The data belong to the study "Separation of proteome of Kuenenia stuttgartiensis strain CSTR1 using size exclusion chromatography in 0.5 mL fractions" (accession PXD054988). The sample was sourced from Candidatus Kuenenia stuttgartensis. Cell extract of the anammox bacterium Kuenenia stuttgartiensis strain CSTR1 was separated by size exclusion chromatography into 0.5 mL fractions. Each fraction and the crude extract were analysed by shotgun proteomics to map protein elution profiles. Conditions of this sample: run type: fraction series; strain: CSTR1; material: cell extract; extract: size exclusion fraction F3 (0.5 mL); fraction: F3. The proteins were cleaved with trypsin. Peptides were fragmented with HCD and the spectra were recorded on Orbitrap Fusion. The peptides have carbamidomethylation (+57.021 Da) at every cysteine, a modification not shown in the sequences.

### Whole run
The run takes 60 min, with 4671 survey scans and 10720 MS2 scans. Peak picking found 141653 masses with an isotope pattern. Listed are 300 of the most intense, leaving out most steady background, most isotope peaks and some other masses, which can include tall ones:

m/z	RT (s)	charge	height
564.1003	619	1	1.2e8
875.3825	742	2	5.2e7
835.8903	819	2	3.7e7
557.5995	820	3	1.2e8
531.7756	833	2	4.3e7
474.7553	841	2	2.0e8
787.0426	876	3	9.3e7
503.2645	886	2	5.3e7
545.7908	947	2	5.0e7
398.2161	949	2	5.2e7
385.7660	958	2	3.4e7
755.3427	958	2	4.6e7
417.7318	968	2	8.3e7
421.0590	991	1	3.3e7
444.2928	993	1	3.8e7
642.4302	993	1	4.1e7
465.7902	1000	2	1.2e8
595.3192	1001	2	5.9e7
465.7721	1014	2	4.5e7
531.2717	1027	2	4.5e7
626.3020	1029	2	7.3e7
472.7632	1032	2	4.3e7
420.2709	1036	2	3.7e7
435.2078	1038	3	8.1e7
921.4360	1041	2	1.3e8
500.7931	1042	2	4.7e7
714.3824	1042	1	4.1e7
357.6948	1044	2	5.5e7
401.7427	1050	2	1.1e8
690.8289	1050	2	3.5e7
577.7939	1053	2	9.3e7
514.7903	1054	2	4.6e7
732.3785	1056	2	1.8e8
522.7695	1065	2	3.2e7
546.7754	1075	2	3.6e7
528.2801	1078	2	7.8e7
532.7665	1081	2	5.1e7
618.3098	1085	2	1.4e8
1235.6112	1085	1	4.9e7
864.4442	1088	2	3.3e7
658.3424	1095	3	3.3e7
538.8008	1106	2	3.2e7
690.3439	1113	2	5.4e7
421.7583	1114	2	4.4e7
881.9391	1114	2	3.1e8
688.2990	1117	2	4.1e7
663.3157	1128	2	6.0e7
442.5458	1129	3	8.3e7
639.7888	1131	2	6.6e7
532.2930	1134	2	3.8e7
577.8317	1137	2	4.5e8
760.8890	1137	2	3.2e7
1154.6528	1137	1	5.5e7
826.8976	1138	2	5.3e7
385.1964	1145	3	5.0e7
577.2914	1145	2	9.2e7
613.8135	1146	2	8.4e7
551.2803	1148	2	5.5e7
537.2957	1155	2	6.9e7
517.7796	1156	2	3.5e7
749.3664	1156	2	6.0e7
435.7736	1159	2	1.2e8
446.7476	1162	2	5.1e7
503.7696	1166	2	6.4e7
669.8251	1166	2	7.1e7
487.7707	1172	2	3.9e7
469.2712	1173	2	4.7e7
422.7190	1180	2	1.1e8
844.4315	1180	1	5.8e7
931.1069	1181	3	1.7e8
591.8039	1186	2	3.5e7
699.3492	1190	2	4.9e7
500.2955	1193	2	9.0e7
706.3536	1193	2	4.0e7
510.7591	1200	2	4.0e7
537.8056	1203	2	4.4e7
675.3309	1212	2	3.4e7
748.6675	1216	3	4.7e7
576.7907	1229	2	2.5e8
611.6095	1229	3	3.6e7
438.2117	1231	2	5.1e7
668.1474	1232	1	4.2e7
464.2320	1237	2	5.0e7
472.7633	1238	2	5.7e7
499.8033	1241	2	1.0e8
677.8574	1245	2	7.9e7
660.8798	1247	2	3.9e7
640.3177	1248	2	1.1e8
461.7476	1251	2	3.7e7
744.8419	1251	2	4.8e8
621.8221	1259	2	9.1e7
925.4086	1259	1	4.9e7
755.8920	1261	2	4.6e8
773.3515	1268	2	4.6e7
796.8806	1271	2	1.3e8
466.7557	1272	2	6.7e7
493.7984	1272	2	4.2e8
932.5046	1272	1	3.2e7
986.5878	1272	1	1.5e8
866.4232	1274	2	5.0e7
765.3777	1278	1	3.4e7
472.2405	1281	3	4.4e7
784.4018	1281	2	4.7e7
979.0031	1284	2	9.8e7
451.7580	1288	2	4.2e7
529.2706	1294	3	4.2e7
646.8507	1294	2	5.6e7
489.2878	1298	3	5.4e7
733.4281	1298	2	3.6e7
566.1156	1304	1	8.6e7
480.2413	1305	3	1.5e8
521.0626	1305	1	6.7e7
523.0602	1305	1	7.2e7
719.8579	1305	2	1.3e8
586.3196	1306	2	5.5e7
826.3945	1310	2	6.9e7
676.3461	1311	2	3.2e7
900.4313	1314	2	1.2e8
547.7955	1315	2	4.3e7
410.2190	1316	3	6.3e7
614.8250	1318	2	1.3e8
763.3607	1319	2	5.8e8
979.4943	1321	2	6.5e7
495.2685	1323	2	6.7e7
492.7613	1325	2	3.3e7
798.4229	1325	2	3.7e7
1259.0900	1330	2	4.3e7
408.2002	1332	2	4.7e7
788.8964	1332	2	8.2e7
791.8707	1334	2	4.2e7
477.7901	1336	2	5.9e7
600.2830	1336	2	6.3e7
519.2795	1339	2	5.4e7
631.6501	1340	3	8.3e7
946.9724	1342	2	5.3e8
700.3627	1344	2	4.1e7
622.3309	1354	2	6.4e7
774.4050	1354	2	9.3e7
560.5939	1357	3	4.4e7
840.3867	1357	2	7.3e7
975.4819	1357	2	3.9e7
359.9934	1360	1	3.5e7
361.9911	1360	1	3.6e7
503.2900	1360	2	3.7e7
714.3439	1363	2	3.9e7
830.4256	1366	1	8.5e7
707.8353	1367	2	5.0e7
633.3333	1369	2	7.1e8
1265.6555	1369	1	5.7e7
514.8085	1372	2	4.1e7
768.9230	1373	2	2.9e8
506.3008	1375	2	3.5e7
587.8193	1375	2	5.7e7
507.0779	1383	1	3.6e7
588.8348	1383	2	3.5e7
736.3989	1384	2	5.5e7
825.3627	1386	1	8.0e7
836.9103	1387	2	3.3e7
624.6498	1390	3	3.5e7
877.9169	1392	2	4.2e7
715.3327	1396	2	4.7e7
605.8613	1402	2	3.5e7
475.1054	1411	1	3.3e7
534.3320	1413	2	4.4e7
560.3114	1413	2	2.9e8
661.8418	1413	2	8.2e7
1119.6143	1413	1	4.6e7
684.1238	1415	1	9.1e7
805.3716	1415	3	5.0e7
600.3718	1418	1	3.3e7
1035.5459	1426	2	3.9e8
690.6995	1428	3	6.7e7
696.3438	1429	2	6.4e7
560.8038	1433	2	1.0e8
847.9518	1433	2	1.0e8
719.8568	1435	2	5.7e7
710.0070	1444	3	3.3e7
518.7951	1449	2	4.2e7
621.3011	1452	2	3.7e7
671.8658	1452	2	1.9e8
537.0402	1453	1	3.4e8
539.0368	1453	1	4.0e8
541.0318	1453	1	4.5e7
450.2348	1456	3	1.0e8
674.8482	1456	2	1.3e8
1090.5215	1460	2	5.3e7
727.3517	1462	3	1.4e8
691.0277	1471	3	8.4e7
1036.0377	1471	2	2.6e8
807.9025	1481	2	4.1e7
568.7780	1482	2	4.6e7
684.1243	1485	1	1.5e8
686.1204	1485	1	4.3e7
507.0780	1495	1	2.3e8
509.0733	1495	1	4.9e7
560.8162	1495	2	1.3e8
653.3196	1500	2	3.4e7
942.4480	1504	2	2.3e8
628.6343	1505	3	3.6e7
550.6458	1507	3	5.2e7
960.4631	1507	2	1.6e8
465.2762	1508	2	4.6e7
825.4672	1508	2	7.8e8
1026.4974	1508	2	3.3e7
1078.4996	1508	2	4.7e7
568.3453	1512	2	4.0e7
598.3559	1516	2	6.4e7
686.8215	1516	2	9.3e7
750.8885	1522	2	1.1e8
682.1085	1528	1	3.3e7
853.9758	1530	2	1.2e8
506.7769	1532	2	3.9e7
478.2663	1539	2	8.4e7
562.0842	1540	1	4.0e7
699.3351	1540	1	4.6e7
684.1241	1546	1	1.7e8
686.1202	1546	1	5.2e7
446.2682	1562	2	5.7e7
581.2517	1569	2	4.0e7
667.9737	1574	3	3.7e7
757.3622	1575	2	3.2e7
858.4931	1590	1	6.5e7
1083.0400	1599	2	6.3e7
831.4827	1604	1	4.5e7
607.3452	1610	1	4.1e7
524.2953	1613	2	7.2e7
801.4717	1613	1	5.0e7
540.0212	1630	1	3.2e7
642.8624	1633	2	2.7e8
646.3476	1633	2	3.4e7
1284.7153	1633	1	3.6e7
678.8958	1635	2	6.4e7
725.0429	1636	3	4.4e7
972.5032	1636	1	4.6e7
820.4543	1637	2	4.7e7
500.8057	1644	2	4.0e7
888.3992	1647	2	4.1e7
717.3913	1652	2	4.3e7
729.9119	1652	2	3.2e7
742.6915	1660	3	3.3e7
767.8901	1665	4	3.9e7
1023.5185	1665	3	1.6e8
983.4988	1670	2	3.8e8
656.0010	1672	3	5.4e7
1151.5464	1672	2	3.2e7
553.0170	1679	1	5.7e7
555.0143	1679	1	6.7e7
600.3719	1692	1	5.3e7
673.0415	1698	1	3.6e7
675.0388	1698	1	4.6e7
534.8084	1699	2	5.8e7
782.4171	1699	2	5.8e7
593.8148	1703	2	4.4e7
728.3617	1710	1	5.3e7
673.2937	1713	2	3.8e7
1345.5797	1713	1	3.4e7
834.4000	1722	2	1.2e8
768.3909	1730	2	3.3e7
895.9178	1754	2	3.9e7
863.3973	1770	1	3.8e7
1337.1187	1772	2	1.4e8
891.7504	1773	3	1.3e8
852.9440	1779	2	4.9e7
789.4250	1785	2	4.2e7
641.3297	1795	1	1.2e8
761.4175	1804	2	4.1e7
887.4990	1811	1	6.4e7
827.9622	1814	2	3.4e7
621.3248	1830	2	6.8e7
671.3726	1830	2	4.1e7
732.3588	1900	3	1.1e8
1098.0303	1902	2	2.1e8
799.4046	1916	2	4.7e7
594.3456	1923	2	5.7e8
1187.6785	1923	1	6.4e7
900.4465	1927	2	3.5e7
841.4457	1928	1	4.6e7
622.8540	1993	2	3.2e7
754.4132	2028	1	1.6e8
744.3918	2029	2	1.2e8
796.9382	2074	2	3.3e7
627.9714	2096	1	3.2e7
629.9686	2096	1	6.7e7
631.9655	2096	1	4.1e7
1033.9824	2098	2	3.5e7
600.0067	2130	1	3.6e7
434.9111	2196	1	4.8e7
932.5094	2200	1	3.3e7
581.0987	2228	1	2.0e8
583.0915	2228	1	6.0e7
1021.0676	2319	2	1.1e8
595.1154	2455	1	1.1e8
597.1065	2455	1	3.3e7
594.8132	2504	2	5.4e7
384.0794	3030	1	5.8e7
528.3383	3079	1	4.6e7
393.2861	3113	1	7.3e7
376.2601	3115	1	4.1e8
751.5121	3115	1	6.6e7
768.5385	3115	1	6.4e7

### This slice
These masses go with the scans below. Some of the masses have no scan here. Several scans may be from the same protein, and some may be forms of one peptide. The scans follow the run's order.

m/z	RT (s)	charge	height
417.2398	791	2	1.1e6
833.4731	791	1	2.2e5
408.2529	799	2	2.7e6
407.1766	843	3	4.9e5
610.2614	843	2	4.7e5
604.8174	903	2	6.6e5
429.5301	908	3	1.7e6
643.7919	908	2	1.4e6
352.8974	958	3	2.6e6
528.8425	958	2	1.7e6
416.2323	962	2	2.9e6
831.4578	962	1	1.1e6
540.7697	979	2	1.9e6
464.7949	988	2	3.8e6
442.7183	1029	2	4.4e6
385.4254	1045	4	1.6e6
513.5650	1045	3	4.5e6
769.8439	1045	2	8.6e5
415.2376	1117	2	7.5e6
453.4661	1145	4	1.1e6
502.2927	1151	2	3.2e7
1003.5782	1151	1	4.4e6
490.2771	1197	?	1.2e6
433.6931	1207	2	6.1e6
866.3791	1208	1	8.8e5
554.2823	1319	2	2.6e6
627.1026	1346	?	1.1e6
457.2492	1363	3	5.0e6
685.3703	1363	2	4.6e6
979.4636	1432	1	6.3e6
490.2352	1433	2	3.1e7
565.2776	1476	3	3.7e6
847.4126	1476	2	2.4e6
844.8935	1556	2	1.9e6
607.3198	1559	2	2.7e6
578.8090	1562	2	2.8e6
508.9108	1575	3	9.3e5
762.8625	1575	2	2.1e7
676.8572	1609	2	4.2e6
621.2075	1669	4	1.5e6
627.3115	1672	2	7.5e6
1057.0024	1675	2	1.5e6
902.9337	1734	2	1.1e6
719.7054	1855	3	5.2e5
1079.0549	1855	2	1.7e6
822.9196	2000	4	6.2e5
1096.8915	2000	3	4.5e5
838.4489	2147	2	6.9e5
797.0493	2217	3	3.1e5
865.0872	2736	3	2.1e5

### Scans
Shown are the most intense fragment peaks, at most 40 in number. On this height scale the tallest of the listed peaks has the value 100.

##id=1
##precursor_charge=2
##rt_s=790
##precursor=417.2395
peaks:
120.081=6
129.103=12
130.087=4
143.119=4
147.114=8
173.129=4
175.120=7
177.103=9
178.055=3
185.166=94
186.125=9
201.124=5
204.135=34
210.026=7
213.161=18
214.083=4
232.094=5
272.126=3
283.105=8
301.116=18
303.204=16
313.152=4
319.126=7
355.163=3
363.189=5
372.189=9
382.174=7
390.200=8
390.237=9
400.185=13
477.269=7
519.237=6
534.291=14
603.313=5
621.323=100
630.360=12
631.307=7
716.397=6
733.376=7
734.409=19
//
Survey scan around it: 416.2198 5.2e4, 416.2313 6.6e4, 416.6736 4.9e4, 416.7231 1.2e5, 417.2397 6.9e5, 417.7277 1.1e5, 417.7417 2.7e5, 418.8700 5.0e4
Peak labels:
147.114: y(1)
204.135: y(2)
303.204: y(3)
390.237: y(4)
477.269: y(5)
534.291: y(6)
621.323: y(7)
734.409: y(8)
213.161: b(2)
129.103: y(1)-H2O
130.087: y(1)-NH3
186.125: y(2)-H2O
603.313: y(7)-H2O
716.397: y(8)-H2O
185.166: a(2)
173.129: int(LS-CO)
201.124: int(LS)
214.083: int(SGS-H2O)
232.094: int(SGS)
319.126: int(SGSS)
Proposed sequence: VLSGSSVGK
Conf.: near certain, 99%

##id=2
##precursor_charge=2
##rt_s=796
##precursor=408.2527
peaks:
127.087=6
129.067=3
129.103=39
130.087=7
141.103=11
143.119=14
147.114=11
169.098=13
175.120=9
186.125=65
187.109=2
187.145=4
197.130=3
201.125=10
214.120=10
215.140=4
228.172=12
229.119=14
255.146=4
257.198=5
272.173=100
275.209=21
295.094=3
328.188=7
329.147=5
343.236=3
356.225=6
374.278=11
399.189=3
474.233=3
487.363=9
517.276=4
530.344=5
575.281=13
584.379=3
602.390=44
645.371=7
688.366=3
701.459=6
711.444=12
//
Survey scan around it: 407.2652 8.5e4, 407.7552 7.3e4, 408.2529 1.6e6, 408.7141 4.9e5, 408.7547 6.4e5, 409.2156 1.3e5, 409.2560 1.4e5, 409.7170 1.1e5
Peak labels:
147.114: y(1)
275.209: y(2)
374.278: y(3)
487.363: y(4)
602.390: y(5)
701.459: y(6)
214.120: b(2)
329.147: b(3)
129.103: y(1)-H2O
130.087: y(1)-NH3
257.198: y(2)-H2O
584.379: y(5)-H2O
186.125: a(2)
328.188: int(VDI)
Proposed sequence: NVDIVKK
Conf.: near certain, 99%

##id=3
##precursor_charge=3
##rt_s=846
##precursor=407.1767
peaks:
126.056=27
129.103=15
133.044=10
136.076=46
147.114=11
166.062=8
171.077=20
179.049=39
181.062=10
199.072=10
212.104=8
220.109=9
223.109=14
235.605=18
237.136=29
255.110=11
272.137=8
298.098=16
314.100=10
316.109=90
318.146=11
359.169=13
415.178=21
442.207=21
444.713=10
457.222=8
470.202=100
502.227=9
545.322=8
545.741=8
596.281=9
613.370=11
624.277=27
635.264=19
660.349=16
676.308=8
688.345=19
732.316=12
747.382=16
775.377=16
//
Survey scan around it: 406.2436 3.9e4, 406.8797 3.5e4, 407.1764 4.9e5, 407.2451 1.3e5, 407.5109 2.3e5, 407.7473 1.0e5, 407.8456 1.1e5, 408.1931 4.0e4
Peak labels:
179.049: y(1)
316.109: y(2)
415.178: y(3)
635.264: y(5)
732.316: y(6)
444.713: y(7)(2+)
502.227: y(8)(2+)
545.741: y(9)(2+)
298.098: y(2)-H2O
199.072: b(2)-H2O
314.100: b(3)-H2O
470.202: b(4)-H2O
235.605: b(4)-H2O(2+)
624.277: b(6)-H2O
237.136: int(VH)
272.137: int(DR)
318.146: int(PGY)
359.169: int(SDR)
457.222: int(GYVH)
133.044: imm. C(cam)
136.076: imm. Y
Proposed sequence: ESDRPGYVHC
Conf.: near certain, 99%

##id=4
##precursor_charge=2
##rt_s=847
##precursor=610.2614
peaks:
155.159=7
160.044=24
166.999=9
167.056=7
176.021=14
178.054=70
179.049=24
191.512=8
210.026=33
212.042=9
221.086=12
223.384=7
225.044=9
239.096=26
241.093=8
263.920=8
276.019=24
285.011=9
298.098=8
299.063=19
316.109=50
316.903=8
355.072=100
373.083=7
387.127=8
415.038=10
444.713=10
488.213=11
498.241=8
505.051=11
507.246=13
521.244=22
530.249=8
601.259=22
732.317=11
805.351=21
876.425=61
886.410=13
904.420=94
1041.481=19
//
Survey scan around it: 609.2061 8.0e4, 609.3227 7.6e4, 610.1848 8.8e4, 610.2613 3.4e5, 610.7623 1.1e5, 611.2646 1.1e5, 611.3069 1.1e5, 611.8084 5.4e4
Same neutral mass as scan 3, at another charge and at about the same time. The peaks in common include scan 3's y(1), y(2), y(6) and y(7)(2+).
Peak labels:
179.049: y(1)
316.109: y(2)
732.317: y(6)
444.713: y(7)(2+)
488.213: b(4)
805.351: b(7)
904.420: b(8)
1041.481: b(9)
521.244: b(9)(2+)
298.098: y(2)-H2O
886.410: b(8)-H2O
876.425: a(8)
601.259: precursor-H2O(2+)
Proposed sequence: ESDRPGYVHC
Conf.: near certain, 99%

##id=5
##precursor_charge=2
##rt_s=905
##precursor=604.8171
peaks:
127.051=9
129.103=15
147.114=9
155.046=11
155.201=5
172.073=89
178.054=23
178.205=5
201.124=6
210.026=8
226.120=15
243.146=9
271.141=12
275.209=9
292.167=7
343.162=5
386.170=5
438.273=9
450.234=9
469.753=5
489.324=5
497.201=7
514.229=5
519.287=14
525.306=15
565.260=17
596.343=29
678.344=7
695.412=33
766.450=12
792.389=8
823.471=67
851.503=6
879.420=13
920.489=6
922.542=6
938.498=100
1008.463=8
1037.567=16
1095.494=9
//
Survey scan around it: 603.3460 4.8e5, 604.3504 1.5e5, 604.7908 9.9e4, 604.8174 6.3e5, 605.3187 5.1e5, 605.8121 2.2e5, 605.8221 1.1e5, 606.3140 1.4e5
Peak labels:
147.114: y(1)
275.209: y(2)
438.273: y(3)
525.306: y(4)
596.343: y(5)
695.412: y(6)
766.450: y(7)
823.471: y(8)
938.498: y(9)
469.753: y(9)(2+)
1037.567: y(10)
519.287: y(10)(2+)
172.073: b(2)
271.141: b(3)
386.170: b(4)
514.229: b(6)
129.103: y(1)-H2O
920.489: y(9)-H2O
155.046: b(2)-NH3
497.201: b(6)-NH3
243.146: a(3)
292.167: int(YK)
343.162: int(VDGA)
450.234: int(ASYK)
Proposed sequence: GNVDGAVASYKK
Conf.: near certain, 99%

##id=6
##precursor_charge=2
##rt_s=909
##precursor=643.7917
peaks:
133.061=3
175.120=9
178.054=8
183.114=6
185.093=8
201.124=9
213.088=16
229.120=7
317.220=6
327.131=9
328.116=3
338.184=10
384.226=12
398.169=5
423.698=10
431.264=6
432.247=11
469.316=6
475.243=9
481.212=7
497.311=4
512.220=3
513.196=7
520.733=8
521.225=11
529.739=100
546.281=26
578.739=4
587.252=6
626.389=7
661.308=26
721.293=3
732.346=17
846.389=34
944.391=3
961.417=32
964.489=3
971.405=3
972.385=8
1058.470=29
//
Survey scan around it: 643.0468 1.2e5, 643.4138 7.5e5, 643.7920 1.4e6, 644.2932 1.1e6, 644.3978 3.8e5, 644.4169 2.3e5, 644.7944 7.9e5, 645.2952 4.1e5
Peak labels:
175.120: y(1)
338.184: y(2)
475.243: y(3)
546.281: y(4)
661.308: y(5)
732.346: y(6)
846.389: y(7)
423.698: y(7)(2+)
961.417: y(8)
481.212: y(8)(2+)
1058.470: y(9)
529.739: y(9)(2+)
587.252: y(10)(2+)
229.120: b(2)
944.391: y(8)-NH3
520.733: y(9)-H2O(2+)
521.225: y(9)-NH3(2+)
578.739: y(10)-NH3(2+)
201.124: a(2)
185.093: int(DP-CO)
213.088: int(DP)
327.131: int(PDN)
328.116: int(DPD)
398.169: int(PDNA)
513.196: int(PDNAD)
Proposed sequence: LDPDNADAHYR
Conf.: near certain, 99%

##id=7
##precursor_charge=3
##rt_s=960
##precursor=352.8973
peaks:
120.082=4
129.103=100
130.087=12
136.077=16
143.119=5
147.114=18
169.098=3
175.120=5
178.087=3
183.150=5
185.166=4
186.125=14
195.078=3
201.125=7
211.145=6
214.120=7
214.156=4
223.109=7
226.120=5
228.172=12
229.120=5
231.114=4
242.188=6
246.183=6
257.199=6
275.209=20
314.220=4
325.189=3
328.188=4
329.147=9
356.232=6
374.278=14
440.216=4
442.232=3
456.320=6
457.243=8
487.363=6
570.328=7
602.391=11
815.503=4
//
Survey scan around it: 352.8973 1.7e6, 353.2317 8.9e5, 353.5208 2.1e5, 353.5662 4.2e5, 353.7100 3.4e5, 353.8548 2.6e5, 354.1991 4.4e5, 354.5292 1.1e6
Compared with scan 2, the neutral mass is about 241.18 Da heavier. Recurring here: that scan's y(1), y(2), y(3), y(4) and y(5). Moved by the same mass: that scan's b(3) to 570.328 (b(5) here).
Peak labels:
147.114: y(1)
275.209: y(2)
374.278: y(3)
487.363: y(4)
602.391: y(5)
815.503: y(7)
242.188: b(2)
356.232: b(3)
570.328: b(5)
129.103: y(1)-H2O
130.087: y(1)-NH3
257.199: y(2)-H2O
328.188: int(VDI)
329.147: int(NVD)
442.232: int(NVDI)
457.243: int(KNVD)
Proposed sequence: LKNVDIVKK
Conf.: near certain, 99%

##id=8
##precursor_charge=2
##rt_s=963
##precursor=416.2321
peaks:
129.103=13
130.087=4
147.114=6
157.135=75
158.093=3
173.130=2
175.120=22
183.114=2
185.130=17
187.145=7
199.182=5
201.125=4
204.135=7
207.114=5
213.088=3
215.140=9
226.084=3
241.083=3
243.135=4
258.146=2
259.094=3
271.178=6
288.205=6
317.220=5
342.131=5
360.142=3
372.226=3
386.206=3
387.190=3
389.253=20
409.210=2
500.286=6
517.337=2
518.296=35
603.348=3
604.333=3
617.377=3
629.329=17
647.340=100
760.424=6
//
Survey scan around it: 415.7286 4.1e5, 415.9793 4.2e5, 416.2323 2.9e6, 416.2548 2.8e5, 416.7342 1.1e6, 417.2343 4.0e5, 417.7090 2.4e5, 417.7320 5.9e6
Peak labels:
175.120: y(1)
288.205: y(2)
389.253: y(3)
518.296: y(4)
647.340: y(5)
760.424: y(6)
185.130: b(2)
158.093: y(1)-NH3
271.178: y(2)-NH3
372.226: y(3)-NH3
500.286: y(4)-H2O
629.329: y(5)-H2O
157.135: a(2)
187.145: int(TI-CO)
215.140: int(TI)
241.083: int(EE-H2O)
243.135: int(LE)
259.094: int(EE)
342.131: int(EET-H2O)
360.142: int(EET)
Proposed sequence: ALEETIR
Conf.: very likely, 95%

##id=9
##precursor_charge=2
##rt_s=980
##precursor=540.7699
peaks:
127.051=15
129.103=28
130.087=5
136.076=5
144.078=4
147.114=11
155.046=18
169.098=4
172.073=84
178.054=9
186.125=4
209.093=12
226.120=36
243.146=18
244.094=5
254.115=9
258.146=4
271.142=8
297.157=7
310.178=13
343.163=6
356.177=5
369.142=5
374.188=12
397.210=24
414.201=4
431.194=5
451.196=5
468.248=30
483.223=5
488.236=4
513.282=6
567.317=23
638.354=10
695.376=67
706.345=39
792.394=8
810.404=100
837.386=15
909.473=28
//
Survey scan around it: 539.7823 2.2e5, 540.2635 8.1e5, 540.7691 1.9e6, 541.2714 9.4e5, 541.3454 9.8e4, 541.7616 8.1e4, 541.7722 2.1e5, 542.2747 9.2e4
Relative to scan 5, the neutral mass is about 128.09 Da lighter. The peaks in common include that scan's b(2), b(3) and y(1). Moved by the same mass: that scan's y(3) to 310.178 (y(2) here), y(4) to 397.210 (y(3) here), y(5) to 468.248 (y(4) here), y(6) to 567.317 (y(5) here), y(7) to 638.354 (y(6) here).
Peak labels:
147.114: y(1)
310.178: y(2)
397.210: y(3)
468.248: y(4)
567.317: y(5)
638.354: y(6)
695.376: y(7)
810.404: y(8)
909.473: y(9)
172.073: b(2)
271.142: b(3)
129.103: y(1)-H2O
130.087: y(1)-NH3
792.394: y(8)-H2O
155.046: b(2)-NH3
254.115: b(3)-NH3
369.142: b(4)-NH3
144.078: a(2)
243.146: a(3)
244.094: int(DGA)
258.146: int(VAS)
343.163: int(VDGA)
136.076: imm. Y
Proposed sequence: GNVDGAVASYK
Conf.: near certain, 99%

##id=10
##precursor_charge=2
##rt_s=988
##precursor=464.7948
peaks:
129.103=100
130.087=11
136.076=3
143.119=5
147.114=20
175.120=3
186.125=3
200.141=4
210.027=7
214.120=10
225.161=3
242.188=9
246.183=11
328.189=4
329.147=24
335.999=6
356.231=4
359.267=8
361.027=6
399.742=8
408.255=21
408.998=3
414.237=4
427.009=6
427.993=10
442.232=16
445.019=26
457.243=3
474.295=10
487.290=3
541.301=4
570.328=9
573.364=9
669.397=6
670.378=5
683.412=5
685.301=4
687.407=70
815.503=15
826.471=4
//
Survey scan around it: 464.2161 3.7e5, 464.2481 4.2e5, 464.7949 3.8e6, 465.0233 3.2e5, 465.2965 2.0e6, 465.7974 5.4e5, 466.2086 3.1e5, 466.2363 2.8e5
Relative to scan 7, the neutral mass is about 128.10 Da lighter. Shared peaks include scan 7's b(2), b(3), b(5) and y(1). Shifted by that mass: that scan's y(3) to 246.183 (y(2) here), y(4) to 359.267 (y(3) here), y(5) to 474.295 (y(4) here), y(7) to 687.407 (y(6) here).
Peak labels:
147.114: y(1)
246.183: y(2)
359.267: y(3)
474.295: y(4)
573.364: y(5)
687.407: y(6)
815.503: y(7)
408.255: y(7)(2+)
242.188: b(2)
356.231: b(3)
570.328: b(5)
683.412: b(6)
129.103: y(1)-H2O
130.087: y(1)-NH3
669.397: y(6)-H2O
670.378: y(6)-NH3
399.742: y(7)-NH3(2+)
225.161: b(2)-NH3
186.125: int(NV-CO)
214.120: int(NV)
328.189: int(VDI)
329.147: int(NVD)
442.232: int(NVDI)
457.243: int(KNVD)
Proposed sequence: LKNVDIVK
Conf.: near certain, 99%

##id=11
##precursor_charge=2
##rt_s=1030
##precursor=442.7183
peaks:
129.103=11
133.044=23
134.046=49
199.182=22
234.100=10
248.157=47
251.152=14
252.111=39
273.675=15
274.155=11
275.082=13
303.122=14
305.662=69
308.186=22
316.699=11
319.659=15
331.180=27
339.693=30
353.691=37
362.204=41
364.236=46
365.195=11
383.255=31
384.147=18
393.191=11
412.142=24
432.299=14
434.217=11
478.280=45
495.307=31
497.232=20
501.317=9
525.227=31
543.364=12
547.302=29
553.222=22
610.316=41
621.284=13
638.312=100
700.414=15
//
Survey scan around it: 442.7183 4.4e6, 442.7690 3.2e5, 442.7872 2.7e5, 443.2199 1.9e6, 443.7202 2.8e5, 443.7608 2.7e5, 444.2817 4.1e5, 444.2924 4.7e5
Peak labels:
134.046: y(1)
364.236: b(3)
478.280: b(4)
638.312: b(5)
319.659: b(5)(2+)
621.284: b(5)-NH3
199.182: a(2)
610.316: a(5)
365.195: int(IHN)
412.142: int(HNC)
525.227: int(IHNC)
133.044: imm. C(cam)
Proposed sequence: LIHNCLD
Conf.: very likely, 90%

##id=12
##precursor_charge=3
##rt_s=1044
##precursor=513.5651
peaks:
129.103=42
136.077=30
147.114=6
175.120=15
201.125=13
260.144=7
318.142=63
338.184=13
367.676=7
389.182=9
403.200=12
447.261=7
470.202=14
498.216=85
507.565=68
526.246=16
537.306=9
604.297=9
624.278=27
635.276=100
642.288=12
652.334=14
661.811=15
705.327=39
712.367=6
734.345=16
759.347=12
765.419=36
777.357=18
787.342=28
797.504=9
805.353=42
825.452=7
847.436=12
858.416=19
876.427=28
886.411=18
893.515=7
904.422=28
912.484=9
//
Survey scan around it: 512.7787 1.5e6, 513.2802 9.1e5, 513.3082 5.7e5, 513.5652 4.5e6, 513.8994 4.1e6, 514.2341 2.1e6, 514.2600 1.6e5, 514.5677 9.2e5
Relative to scan 3, this peptide measures about 319.17 Da heavier. Moved by the same mass, divided by the ion's charge: scan 3's y(1) to 498.216 (y(3) here), y(2) to 635.276 (y(4) here), y(3) to 734.345 (y(5) here), y(7)(2+) to 604.297 (y(9)(2+) here), y(8)(2+) to 661.811 (y(10)(2+) here).
Peak labels:
175.120: y(1)
338.184: y(2)
498.216: y(3)
635.276: y(4)
318.142: y(4)(2+)
734.345: y(5)
367.676: y(5)(2+)
526.246: y(8)(2+)
604.297: y(9)(2+)
403.200: y(9)(3+)
661.811: y(10)(2+)
705.327: y(11)(2+)
642.288: b(6)
805.353: b(7)
904.422: b(8)
470.202: b(4)-H2O
624.278: b(6)-H2O
787.342: b(7)-H2O
886.411: b(8)-H2O
777.357: a(7)
876.427: a(8)
507.565: precursor-H2O(3+)
136.077: imm. Y
Proposed sequence: ESDRPGYVHCYR
Conf.: near certain, 99%

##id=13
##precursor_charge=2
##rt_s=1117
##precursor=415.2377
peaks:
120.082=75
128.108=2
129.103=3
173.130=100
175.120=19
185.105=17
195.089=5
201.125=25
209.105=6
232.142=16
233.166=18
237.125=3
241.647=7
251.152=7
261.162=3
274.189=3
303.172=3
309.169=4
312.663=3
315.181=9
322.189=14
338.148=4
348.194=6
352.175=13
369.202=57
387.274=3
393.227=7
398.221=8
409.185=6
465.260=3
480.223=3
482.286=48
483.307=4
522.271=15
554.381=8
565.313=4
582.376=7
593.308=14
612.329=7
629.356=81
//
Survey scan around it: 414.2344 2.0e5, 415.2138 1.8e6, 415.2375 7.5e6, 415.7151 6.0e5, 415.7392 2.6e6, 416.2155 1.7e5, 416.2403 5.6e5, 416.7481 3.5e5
Peak labels:
175.120: y(1)
232.142: y(2)
369.202: y(3)
482.286: y(4)
241.647: y(4)(2+)
629.356: y(5)
315.181: y(5)(2+)
201.125: b(2)
348.194: b(3)
352.175: y(3)-NH3
465.260: y(4)-NH3
612.329: y(5)-NH3
173.130: a(2)
195.089: int(HG)
233.166: int(LF-CO)
251.152: int(IH)
261.162: int(LF)
398.221: int(FIH)
120.082: imm. F
Proposed sequence: SLFIHGR
Conf.: near certain, 98%

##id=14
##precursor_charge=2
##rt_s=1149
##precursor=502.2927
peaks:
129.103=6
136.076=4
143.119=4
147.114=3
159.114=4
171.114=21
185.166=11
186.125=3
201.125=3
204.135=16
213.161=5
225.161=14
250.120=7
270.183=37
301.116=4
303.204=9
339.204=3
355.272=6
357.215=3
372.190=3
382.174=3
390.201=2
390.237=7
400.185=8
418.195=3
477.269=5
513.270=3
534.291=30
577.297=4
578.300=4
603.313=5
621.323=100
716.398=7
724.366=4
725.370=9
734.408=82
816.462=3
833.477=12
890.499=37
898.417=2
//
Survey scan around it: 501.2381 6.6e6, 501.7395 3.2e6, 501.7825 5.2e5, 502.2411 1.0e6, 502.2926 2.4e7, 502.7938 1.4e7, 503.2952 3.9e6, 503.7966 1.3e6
Compared with scan 1, the neutral mass is about 170.11 Da heavier. The peaks in common include scan 1's y(1), y(2), y(3), y(4), y(5), y(6), y(7) and y(8).
Peak labels:
147.114: y(1)
204.135: y(2)
303.204: y(3)
390.237: y(4)
477.269: y(5)
534.291: y(6)
621.323: y(7)
734.408: y(8)
833.477: y(9)
890.499: y(10)
171.114: b(2)
270.183: b(3)
129.103: y(1)-H2O
186.125: y(2)-H2O
603.313: y(7)-H2O
716.398: y(8)-H2O
143.119: a(2)
185.166: int(VL-CO)
201.125: int(LS)
213.161: int(VL)
357.215: int(GVLS)
Proposed sequence: LGVLSGSSVGK
Conf.: near certain, 99%

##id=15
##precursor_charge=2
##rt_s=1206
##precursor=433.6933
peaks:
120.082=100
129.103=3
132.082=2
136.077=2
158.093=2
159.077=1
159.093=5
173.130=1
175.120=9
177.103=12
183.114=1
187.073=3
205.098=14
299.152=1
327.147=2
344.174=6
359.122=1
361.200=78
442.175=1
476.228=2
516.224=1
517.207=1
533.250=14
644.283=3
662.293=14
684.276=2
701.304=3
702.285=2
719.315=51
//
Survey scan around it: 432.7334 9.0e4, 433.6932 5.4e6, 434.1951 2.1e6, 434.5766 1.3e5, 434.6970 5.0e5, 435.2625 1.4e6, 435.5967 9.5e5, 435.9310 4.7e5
Peak labels:
175.120: y(1)
361.200: y(2)
476.228: y(3)
533.250: y(4)
662.293: y(5)
719.315: y(6)
205.098: b(2)
158.093: y(1)-NH3
344.174: y(2)-NH3
516.224: y(4)-NH3
644.283: y(5)-H2O
701.304: y(6)-H2O
702.285: y(6)-NH3
177.103: a(2)
159.077: int(GE-CO)
187.073: int(GE)
359.122: int(GEGD)
120.082: imm. F
159.093: imm. W
Proposed sequence: FGEGDWR
Conf.: near certain, 99%

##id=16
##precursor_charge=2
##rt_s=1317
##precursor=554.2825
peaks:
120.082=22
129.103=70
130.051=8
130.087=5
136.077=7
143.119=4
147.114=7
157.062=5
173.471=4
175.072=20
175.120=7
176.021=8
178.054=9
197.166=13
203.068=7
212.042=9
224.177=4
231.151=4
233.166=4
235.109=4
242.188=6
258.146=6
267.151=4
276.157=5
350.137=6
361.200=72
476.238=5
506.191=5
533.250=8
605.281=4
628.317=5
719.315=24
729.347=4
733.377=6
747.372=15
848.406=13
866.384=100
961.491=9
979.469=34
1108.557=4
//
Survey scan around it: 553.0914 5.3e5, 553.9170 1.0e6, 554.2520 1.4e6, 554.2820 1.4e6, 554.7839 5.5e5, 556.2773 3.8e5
Relative to scan 15, this peptide measures about 241.18 Da heavier. The peaks in common include that scan's y(1), y(2), y(4) and y(6).
Peak labels:
175.120: y(1)
361.200: y(2)
533.250: y(4)
719.315: y(6)
866.384: y(7)
979.469: y(8)
242.188: b(2)
747.372: b(7)
224.177: b(2)-H2O
120.082: imm. F
Proposed sequence: KIFGEGDWR
Conf.: near certain, 99%

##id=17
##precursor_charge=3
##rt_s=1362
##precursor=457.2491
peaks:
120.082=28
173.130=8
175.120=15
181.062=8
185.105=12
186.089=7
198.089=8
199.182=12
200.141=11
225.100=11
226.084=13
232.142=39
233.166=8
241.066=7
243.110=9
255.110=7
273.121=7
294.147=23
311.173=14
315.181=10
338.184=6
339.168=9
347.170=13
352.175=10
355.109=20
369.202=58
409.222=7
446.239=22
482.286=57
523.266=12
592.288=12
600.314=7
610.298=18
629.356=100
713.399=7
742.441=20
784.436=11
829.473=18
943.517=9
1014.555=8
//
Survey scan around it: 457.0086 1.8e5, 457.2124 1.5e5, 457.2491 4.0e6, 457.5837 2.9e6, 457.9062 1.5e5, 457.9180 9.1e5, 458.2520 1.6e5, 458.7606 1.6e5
Against scan 13, this peptide measures about 540.26 Da heavier. Recurring here: that scan's y(1), y(2), y(3), y(4), y(5) and y(5)(2+).
Peak labels:
175.120: y(1)
232.142: y(2)
369.202: y(3)
185.105: y(3)(2+)
482.286: y(4)
629.356: y(5)
315.181: y(5)(2+)
742.441: y(6)
829.473: y(7)
943.517: y(8)
1014.555: y(9)
243.110: b(2)
352.175: y(3)-NH3
225.100: b(2)-H2O
226.084: b(2)-NH3
338.184: b(3)-H2O
339.168: b(3)-NH3
409.222: b(4)-H2O
523.266: b(5)-H2O
610.298: b(6)-H2O
186.089: int(AN)
255.110: int(ANS-H2O)
273.121: int(ANS)
120.082: imm. F
Proposed sequence: QNIANSLFIHGR
Conf.: near certain, 99%

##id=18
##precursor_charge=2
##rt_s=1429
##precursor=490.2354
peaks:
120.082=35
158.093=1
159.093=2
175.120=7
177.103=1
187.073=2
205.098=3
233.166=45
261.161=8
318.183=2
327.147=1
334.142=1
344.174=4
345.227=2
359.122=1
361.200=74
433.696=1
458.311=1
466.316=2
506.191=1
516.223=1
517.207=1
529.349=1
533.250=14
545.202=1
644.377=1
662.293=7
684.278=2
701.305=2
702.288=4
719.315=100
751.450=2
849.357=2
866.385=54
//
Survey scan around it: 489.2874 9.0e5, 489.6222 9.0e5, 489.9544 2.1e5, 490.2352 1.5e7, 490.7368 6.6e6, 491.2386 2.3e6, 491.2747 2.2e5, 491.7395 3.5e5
Compared with scan 15, this peptide measures about 113.08 Da heavier. Recurring here: scan 15's y(1), y(2), y(4), y(5) and y(6). Shifted by that mass: that scan's b(2) to 318.183 (b(3) here).
Peak labels:
175.120: y(1)
361.200: y(2)
533.250: y(4)
662.293: y(5)
719.315: y(6)
866.385: y(7)
433.696: y(7)(2+)
261.161: b(2)
318.183: b(3)
158.093: y(1)-NH3
344.174: y(2)-NH3
516.223: y(4)-NH3
701.305: y(6)-H2O
702.288: y(6)-NH3
849.357: y(7)-NH3
233.166: a(2)
177.103: int(FG-CO)
187.073: int(GE)
205.098: int(FG)
334.142: int(FGE)
359.122: int(GEGD)
120.082: imm. F
159.093: imm. W
Proposed sequence: IFGEGDWR
Conf.: near certain, 99%

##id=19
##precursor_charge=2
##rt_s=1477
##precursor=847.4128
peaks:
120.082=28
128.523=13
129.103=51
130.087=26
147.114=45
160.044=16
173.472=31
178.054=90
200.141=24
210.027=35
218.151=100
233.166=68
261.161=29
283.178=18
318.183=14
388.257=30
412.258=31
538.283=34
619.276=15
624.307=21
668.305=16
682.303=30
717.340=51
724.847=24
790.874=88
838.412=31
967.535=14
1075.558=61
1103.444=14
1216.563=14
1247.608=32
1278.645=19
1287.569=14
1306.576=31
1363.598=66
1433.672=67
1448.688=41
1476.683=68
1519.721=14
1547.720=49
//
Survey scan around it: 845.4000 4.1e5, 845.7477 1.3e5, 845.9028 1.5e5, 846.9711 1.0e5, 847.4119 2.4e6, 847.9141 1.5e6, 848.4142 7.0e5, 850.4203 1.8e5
Against scan 18, this peptide measures about 714.35 Da heavier. Recurring here: that scan's b(2) and b(3). Moved by the same mass, divided by the ion's charge: that scan's y(2) to 1075.558 (y(9) here), y(4) to 1247.608 (y(11) here), y(6) to 1433.672 (y(13) here), y(7)(2+) to 790.874 (y(14)(2+) here).
Peak labels:
147.114: y(1)
218.151: y(2)
388.257: y(4)
1075.558: y(9)
538.283: y(9)(2+)
1247.608: y(11)
624.307: y(11)(2+)
1433.672: y(13)
717.340: y(13)(2+)
790.874: y(14)(2+)
261.161: b(2)
318.183: b(3)
619.276: b(6)
1306.576: b(11)
1363.598: b(12)
682.303: b(12)(2+)
1476.683: b(13)
1547.720: b(14)
129.103: y(1)-H2O
130.087: y(1)-NH3
200.141: y(2)-H2O
233.166: a(2)
1448.688: a(13)
1519.721: a(14)
838.412: precursor-H2O(2+)
120.082: imm. F
Proposed sequence: IFGEGDWRESEGIAK
Conf.: near certain, 99%

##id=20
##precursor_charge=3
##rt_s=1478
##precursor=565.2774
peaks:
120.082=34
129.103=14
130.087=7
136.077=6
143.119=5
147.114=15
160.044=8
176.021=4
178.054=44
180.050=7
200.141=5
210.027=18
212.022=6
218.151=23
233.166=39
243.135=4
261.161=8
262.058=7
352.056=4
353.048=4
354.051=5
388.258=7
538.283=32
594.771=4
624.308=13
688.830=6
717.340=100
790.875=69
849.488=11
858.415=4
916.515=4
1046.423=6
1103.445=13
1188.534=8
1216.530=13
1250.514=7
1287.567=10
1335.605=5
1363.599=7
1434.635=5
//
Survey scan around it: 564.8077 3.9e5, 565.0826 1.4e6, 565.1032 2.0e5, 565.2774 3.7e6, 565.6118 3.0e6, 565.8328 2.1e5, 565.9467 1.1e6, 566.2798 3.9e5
Same neutral mass as scan 19, at another charge and at about the same time. Recurring here: scan 19's b(12), y(1), y(2), y(4), y(9)(2+), y(11)(2+), y(13)(2+) and y(14)(2+).
Peak labels:
147.114: y(1)
218.151: y(2)
388.258: y(4)
538.283: y(9)(2+)
624.308: y(11)(2+)
688.830: y(12)(2+)
717.340: y(13)(2+)
790.875: y(14)(2+)
261.161: b(2)
1363.599: b(12)
129.103: y(1)-H2O
130.087: y(1)-NH3
200.141: y(2)-H2O
233.166: a(2)
1335.605: a(12)
120.082: imm. F
Proposed sequence: IFGEGDWRESEGIAK
Conf.: near certain, 99%

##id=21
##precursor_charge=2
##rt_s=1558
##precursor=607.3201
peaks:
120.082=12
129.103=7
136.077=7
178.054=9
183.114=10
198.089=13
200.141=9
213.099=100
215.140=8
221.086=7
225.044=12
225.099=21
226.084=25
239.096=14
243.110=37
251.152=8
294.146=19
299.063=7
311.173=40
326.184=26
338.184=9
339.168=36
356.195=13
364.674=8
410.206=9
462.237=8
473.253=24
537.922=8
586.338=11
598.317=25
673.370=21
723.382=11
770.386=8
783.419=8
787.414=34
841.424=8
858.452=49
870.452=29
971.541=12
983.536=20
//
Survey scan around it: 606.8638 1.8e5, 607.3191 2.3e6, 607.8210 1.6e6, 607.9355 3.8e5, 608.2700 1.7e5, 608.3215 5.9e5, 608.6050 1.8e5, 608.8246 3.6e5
Relative to scan 17, the neutral mass is about 156.10 Da lighter. The peaks in common include scan 17's b(2). Shifted by that mass: scan 17's y(3) to 213.099 (y(2) here), y(4) to 326.184 (y(3) here), y(5) to 473.253 (y(4) here), y(6) to 586.338 (y(5) here), y(7) to 673.370 (y(6) here).
Peak labels:
213.099: y(2)
326.184: y(3)
473.253: y(4)
586.338: y(5)
673.370: y(6)
787.414: y(7)
858.452: y(8)
971.541: y(9)
243.110: b(2)
356.195: b(3)
770.386: y(7)-NH3
841.424: y(8)-NH3
225.099: b(2)-H2O
226.084: b(2)-NH3
338.184: b(3)-H2O
339.168: b(3)-NH3
410.206: b(4)-NH3
723.382: b(7)-H2O
870.452: b(8)-H2O
983.536: b(9)-H2O
598.317: precursor-H2O(2+)
251.152: int(IH)
462.237: int(NSLF)
120.082: imm. F
Proposed sequence: QNIANSLFIHG
Conf.: near certain, 99%

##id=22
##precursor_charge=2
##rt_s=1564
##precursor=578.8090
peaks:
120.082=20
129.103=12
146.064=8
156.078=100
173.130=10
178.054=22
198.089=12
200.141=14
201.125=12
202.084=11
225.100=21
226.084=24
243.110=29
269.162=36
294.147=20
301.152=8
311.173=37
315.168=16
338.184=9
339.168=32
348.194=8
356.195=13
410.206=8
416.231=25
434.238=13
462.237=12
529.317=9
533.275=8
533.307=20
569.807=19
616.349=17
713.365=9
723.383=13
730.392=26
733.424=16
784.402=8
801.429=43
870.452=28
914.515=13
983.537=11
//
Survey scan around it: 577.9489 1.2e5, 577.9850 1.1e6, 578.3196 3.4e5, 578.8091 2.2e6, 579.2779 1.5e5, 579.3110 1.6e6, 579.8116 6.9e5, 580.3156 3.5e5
Relative to scan 21, this peptide measures about 57.02 Da lighter. Recurring here: scan 21's b(2) and b(3). Shifted by that mass: that scan's y(2) to 156.078 (y(1) here), y(3) to 269.162 (y(2) here), y(4) to 416.231 (y(3) here), y(5) to 529.317 (y(4) here), y(6) to 616.349 (y(5) here).
Peak labels:
156.078: y(1)
269.162: y(2)
416.231: y(3)
529.317: y(4)
616.349: y(5)
730.392: y(6)
801.429: y(7)
914.515: y(8)
243.110: b(2)
356.195: b(3)
713.365: y(6)-NH3
784.402: y(7)-NH3
225.100: b(2)-H2O
226.084: b(2)-NH3
338.184: b(3)-H2O
339.168: b(3)-NH3
410.206: b(4)-NH3
723.383: b(7)-H2O
870.452: b(8)-H2O
983.537: b(9)-H2O
569.807: precursor-H2O(2+)
173.130: int(SL-CO)
201.125: int(SL)
202.084: int(NS)
315.168: int(NSL)
348.194: int(SLF)
462.237: int(NSLF)
120.082: imm. F
Proposed sequence: QNIANSLFIH
Conf.: near certain, 99%

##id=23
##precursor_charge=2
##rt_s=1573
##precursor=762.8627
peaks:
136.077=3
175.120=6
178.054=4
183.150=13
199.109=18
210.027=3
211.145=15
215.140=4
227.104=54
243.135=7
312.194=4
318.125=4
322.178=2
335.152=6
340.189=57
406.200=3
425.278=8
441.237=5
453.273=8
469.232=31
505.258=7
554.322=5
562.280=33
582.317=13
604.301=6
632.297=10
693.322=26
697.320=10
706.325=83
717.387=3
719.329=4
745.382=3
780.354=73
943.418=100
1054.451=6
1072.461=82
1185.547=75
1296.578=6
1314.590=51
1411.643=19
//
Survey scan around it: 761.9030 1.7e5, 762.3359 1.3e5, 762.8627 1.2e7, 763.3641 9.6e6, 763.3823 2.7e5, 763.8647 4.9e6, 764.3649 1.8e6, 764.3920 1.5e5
Peak labels:
175.120: y(1)
335.152: y(2)
505.258: y(4)
562.280: y(5)
693.322: y(6)
780.354: y(7)
943.418: y(8)
1072.461: y(9)
1185.547: y(10)
1314.590: y(11)
1411.643: y(12)
706.325: y(12)(2+)
211.145: b(2)
340.189: b(3)
453.273: b(4)
582.317: b(5)
745.382: b(6)
318.125: y(2)-NH3
1054.451: y(9)-H2O
1296.578: y(11)-H2O
697.320: y(12)-H2O(2+)
322.178: b(3)-H2O
183.150: a(2)
312.194: a(3)
425.278: a(4)
554.322: a(5)
717.387: a(6)
199.109: int(PE-CO)
215.140: int(EL-CO)
227.104: int(PE)
243.135: int(EL)
406.200: int(LEY)
469.232: int(PELE)
632.297: int(PELEY)
719.329: int(PELEYS)
136.077: imm. Y
Proposed sequence: IPELEYSMGGICR
Conf.: near certain, 99%

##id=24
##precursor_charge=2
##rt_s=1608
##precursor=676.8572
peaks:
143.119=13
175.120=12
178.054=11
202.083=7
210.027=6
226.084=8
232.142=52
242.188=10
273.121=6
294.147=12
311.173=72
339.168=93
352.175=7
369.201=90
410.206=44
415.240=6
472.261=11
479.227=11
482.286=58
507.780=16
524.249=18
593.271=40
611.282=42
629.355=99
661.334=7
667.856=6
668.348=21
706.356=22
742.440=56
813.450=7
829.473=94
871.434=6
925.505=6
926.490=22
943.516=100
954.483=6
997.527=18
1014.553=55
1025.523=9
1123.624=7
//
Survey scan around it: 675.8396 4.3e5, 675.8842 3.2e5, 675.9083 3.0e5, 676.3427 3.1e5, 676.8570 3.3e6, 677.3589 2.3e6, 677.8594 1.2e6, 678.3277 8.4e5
Relative to scan 17, the neutral mass is about 17.03 Da lighter. Shared peaks include scan 17's y(2), y(3), y(4), y(5), y(6), y(7), y(8) and y(9). Shifted by that mass: that scan's b(2) to 226.084.
Peak labels:
175.120: y(1)
232.142: y(2)
369.201: y(3)
482.286: y(4)
629.355: y(5)
742.440: y(6)
829.473: y(7)
415.240: y(7)(2+)
943.516: y(8)
472.261: y(8)(2+)
1014.553: y(9)
507.780: y(9)(2+)
226.084: b(2)
339.168: b(3)
410.206: b(4)
524.249: b(5)
611.282: b(6)
871.434: b(8)
352.175: y(3)-NH3
925.505: y(8)-H2O
926.490: y(8)-NH3
997.527: y(9)-NH3
593.271: b(6)-H2O
706.356: b(7)-H2O
311.173: a(3)
667.856: precursor-H2O(2+)
668.348: precursor-NH3(2+)
202.083: int(NS)
273.121: int(ANS)
Proposed sequence: (pyro)-QNIANSLFIHGR
Conf.: near certain, 99%

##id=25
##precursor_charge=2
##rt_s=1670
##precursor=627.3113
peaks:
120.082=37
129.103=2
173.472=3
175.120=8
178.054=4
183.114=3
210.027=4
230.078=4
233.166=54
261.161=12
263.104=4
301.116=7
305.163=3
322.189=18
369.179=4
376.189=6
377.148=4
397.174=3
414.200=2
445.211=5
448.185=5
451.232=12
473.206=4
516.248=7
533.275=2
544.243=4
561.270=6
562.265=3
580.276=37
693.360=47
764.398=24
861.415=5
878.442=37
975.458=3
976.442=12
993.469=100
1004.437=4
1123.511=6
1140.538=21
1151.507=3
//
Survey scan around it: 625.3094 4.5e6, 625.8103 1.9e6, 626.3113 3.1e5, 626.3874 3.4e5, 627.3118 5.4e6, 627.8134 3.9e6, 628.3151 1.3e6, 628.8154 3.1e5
Peak labels:
175.120: y(1)
322.189: y(2)
451.232: y(3)
580.276: y(4)
693.360: y(5)
764.398: y(6)
878.442: y(7)
993.469: y(8)
1140.538: y(9)
261.161: b(2)
376.189: b(3)
561.270: b(5)
305.163: y(2)-NH3
562.265: y(4)-H2O
861.415: y(7)-NH3
975.458: y(8)-H2O
976.442: y(8)-NH3
1123.511: y(9)-NH3
473.206: b(4)-NH3
544.243: b(5)-NH3
233.166: a(2)
533.275: a(5)
230.078: int(DN)
263.104: int(FD)
301.116: int(DNA)
377.148: int(FDN)
414.200: int(DNAI)
448.185: int(FDNA)
120.082: imm. F
Proposed sequence: LFDNAIEEFR
Conf.: near certain, 99%

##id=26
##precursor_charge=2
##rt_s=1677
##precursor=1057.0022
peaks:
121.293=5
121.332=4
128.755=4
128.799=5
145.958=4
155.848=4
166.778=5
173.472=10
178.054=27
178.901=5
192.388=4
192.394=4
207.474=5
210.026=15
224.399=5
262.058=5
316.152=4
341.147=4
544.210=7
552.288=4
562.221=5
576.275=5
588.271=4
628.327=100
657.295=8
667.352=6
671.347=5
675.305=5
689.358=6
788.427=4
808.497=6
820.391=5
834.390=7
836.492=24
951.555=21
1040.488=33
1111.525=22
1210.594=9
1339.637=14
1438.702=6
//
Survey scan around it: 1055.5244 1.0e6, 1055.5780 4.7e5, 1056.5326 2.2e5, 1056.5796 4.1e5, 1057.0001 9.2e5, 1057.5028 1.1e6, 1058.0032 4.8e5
Peak labels:
628.327: y(5)
1040.488: y(9)
1111.525: y(10)
1210.594: y(11)
1339.637: y(12)
1438.702: y(13)
316.152: b(3)
562.221: b(5)
675.305: b(6)
544.210: b(5)-H2O
657.295: b(6)-H2O
Proposed sequence: SVEMDLVEVAPEADPPVCR
Conf.: very likely, 90%

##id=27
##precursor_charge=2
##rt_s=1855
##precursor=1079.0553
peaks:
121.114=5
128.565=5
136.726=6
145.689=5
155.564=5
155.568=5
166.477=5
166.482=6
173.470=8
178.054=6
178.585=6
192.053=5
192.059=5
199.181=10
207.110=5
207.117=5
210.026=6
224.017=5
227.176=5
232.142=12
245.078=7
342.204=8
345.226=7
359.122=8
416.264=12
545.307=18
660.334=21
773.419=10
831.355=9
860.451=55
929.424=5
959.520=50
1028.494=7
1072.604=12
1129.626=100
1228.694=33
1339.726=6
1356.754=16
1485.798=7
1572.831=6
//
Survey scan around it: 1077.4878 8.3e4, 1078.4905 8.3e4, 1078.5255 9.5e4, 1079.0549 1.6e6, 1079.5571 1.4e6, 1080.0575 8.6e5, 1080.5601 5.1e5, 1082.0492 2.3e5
Peak labels:
232.142: y(2)
345.226: y(3)
416.264: y(4)
545.307: y(5)
660.334: y(6)
773.419: y(7)
860.451: y(8)
959.520: y(9)
1072.604: y(10)
1129.626: y(11)
1228.694: y(12)
1356.754: y(13)
1485.798: y(14)
1572.831: y(15)
227.176: b(2)
342.204: b(3)
929.424: b(8)
1028.494: b(9)
1339.726: y(13)-NH3
199.181: a(2)
245.078: int(DE)
359.122: int(DEN)
Proposed sequence: LIDENSEQVGIVSIDEALGR
Conf.: near certain, 99%

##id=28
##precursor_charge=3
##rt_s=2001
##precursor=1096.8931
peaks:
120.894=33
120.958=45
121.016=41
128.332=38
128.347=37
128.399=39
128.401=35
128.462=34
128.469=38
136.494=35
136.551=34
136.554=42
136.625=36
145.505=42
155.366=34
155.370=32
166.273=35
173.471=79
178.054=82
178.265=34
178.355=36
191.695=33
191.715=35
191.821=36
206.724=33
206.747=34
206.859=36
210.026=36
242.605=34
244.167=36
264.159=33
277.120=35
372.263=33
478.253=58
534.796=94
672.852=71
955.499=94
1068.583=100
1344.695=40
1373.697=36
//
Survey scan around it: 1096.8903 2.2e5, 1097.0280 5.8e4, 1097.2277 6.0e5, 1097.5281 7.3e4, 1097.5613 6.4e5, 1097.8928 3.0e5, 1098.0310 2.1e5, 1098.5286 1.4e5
Peak labels:
244.167: y(2)
372.263: y(3)
1373.697: y(12)
955.499: b(9)
478.253: b(9)(2+)
1068.583: b(10)
534.796: b(10)(2+)
1344.695: b(12)
672.852: b(12)(2+)
Proposed sequence: RLNDNASLAIFELVETETDVNNSEEIKPK
Conf.: toss-up, 60%

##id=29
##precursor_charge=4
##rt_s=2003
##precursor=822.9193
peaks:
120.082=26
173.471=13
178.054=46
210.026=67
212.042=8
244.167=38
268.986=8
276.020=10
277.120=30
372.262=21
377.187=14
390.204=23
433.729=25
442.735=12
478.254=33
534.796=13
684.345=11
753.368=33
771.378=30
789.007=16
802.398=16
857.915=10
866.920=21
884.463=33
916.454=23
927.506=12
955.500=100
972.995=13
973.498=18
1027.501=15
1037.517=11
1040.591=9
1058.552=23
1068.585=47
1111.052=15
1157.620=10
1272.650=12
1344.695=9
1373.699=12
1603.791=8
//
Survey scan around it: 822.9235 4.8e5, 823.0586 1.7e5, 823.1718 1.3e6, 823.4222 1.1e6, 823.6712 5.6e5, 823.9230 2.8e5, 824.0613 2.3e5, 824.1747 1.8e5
Peak labels:
244.167: y(2)
372.262: y(3)
1058.552: y(9)
1157.620: y(10)
1272.650: y(11)
1373.699: y(12)
1603.791: y(14)
802.398: y(14)(2+)
866.920: y(15)(2+)
916.454: y(16)(2+)
972.995: y(17)(2+)
1037.517: y(18)(2+)
1111.052: y(19)(2+)
684.345: b(6)
771.378: b(7)
884.463: b(8)
442.735: b(8)(2+)
955.500: b(9)
478.254: b(9)(2+)
1068.585: b(10)
534.796: b(10)(2+)
1344.695: b(12)
857.915: y(15)-H2O(2+)
753.368: b(7)-H2O
377.187: b(7)-H2O(2+)
433.729: b(8)-H2O(2+)
927.506: a(9)
1040.591: a(10)
277.120: int(FE)
390.204: int(IFE)
120.082: imm. F
973.498: y(17)(2+) 13C
Proposed sequence: RLNDNASLAIFELVETETDVNNSEEIKPK
Conf.: near certain, 99%

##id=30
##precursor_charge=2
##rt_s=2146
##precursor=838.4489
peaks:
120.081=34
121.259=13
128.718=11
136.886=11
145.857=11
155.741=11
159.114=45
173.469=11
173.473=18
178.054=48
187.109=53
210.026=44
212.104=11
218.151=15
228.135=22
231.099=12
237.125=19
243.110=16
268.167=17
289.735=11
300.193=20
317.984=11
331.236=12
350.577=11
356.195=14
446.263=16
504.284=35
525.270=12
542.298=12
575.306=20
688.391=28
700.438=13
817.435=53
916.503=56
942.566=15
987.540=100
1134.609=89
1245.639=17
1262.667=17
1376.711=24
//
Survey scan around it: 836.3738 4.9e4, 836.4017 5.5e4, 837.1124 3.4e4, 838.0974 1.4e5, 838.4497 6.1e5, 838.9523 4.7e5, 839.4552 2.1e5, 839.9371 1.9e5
Peak labels:
218.151: y(2)
331.236: y(3)
446.263: y(4)
575.306: y(5)
688.391: y(6)
817.435: y(7)
916.503: y(8)
987.540: y(9)
1134.609: y(10)
1262.667: y(11)
1376.711: y(12)
187.109: b(2)
300.193: b(3)
542.298: b(5)
1245.639: y(11)-NH3
525.270: b(5)-NH3
159.114: a(2)
228.135: int(LN)
243.110: int(NQ)
356.195: int(LNQ)
120.081: imm. F
Proposed sequence: SVLNQFAVELEDIAK
Conf.: near certain, 99%

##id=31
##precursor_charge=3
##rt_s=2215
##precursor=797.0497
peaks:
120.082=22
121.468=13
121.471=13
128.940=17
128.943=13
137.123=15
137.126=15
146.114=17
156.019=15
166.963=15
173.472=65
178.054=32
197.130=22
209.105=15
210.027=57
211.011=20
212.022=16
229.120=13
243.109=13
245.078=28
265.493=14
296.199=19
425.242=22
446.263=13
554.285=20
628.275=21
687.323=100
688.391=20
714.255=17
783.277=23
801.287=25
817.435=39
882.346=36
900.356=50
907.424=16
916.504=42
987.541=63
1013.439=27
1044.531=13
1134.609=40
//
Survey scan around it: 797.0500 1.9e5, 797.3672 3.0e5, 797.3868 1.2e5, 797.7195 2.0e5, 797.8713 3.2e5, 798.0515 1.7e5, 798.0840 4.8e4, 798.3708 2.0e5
Against scan 30, this peptide measures about 713.24 Da heavier. Recurring here: scan 30's y(4), y(6), y(7), y(8), y(9) and y(10). Shifted by that mass: scan 30's b(2) to 900.356 (b(9) here), b(3) to 1013.439 (b(10) here).
Peak labels:
446.263: y(4)
688.391: y(6)
817.435: y(7)
916.504: y(8)
987.541: y(9)
1134.609: y(10)
209.105: b(2)
714.255: b(7)
801.287: b(8)
900.356: b(9)
1013.439: b(10)
628.275: b(12)(2+)
783.277: b(8)-H2O
882.346: b(9)-H2O
229.120: int(VE)
243.109: int(NQ)
245.078: int(ED)
120.082: imm. F
Proposed sequence: AHSDMGDSVLNQFAVELEDIAK
Conf.: near certain, 99%

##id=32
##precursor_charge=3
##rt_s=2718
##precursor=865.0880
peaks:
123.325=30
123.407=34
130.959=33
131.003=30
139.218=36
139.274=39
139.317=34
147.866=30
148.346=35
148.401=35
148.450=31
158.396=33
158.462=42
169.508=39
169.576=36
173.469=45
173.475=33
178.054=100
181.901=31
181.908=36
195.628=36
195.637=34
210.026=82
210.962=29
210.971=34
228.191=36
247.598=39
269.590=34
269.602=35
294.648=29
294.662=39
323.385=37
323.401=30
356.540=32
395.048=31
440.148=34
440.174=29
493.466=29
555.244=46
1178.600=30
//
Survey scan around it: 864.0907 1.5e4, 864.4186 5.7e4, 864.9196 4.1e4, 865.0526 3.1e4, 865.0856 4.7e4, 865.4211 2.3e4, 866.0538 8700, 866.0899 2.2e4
Peak labels: no assignments
Proposed sequence: no confident match

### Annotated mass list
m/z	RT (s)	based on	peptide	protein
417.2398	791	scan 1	VLSGSSVGK	rplQ
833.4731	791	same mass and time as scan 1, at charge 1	VLSGSSVGK	rplQ
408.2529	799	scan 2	NVDIVKK	rplQ
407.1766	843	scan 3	ESDRPGYVHC	rplQ
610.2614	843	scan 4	ESDRPGYVHC	rplQ
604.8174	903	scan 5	GNVDGAVASYKK	Uncharacterized protein (Q1Q4K3)
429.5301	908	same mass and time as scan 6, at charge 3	LDPDNADAHYR	Uncharacterized protein (Q1Q4K3)
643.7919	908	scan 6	LDPDNADAHYR	Uncharacterized protein (Q1Q4K3)
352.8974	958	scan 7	LKNVDIVKK	rplQ
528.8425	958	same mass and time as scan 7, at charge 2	LKNVDIVKK	rplQ
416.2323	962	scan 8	ALEETIR	Uncharacterized protein (Q1Q4K3)
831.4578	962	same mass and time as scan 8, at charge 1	ALEETIR	Uncharacterized protein (Q1Q4K3)
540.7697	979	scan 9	GNVDGAVASYK	Uncharacterized protein (Q1Q4K3)
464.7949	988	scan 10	LKNVDIVK	rplQ
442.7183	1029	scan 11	LIHNCLD	Uncharacterized protein (Q1Q4K3)
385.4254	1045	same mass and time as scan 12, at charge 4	ESDRPGYVHCYR	rplQ
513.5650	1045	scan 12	ESDRPGYVHCYR	rplQ
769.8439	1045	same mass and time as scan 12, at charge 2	ESDRPGYVHCYR	rplQ
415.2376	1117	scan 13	SLFIHGR	rplQ
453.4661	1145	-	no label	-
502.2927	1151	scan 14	LGVLSGSSVGK	rplQ
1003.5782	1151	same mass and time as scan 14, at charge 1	LGVLSGSSVGK	rplQ
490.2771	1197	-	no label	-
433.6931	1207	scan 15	FGEGDWR	rplQ
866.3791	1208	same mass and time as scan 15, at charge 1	FGEGDWR	rplQ
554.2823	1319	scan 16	KIFGEGDWR	rplQ
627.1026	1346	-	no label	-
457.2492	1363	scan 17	QNIANSLFIHGR	rplQ
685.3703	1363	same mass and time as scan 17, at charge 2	QNIANSLFIHGR	rplQ
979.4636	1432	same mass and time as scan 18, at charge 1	IFGEGDWR	rplQ
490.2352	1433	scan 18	IFGEGDWR	rplQ
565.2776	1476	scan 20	IFGEGDWRESEGIAK	rplQ
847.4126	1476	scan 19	IFGEGDWRESEGIAK	rplQ
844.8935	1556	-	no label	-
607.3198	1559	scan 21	QNIANSLFIHG	rplQ
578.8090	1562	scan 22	QNIANSLFIH	rplQ
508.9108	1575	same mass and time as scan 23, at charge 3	IPELEYSMGGICR	rplQ
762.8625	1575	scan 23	IPELEYSMGGICR	rplQ
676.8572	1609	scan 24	(pyro)-QNIANSLFIHGR	rplQ
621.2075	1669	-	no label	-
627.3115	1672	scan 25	LFDNAIEEFR	Uncharacterized protein (Q1Q4K3)
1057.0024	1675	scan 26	SVEMDLVEVAPEADPPVCR	infC
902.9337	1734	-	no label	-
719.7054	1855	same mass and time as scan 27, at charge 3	LIDENSEQVGIVSIDEALGR	infC
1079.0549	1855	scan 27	LIDENSEQVGIVSIDEALGR	infC
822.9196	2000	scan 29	RLNDNASLAIFELVETETDVNNSEEIKPK	rplQ
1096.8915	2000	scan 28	RLNDNASLAIFELVETETDVNNSEEIKPK (uncertain)	rplQ, if the peptide is right
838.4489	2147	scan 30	SVLNQFAVELEDIAK	infC
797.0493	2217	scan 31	AHSDMGDSVLNQFAVELEDIAK	infC
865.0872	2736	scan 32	no label	-

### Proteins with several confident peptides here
- Scans 1, 2, 3, 4, 7, 10, 12, 13, 14, 15, 16, 17, 18, 19, 20, 21, 22, 23, 24 and 29: 17 peptides of 50S ribosomal protein L17 (rplQ, Q1Q167, Kuenenia stuttgartiensis). These scans cover residues 22-33, 63-74, 80-103, 123-146 and 154-182 of its 191 residues. Scan 28 may belong here too.
- Scans 5, 6, 8, 9, 11 and 25: 6 peptides of Uncharacterized protein (kuste4184, Q1Q4K3, Kuenenia stuttgartiensis). These scans cover residues 239-250, 274-283, 288-298, 376-382 and 417-423 of its 423 residues.
- Scans 26, 27, 30 and 31: 4 peptides of Translation initiation factor IF-3 (infC, Q1Q400, Kuenenia stuttgartiensis). These scans cover residues 3-22, 25-43 and 110-131 of its 150 residues.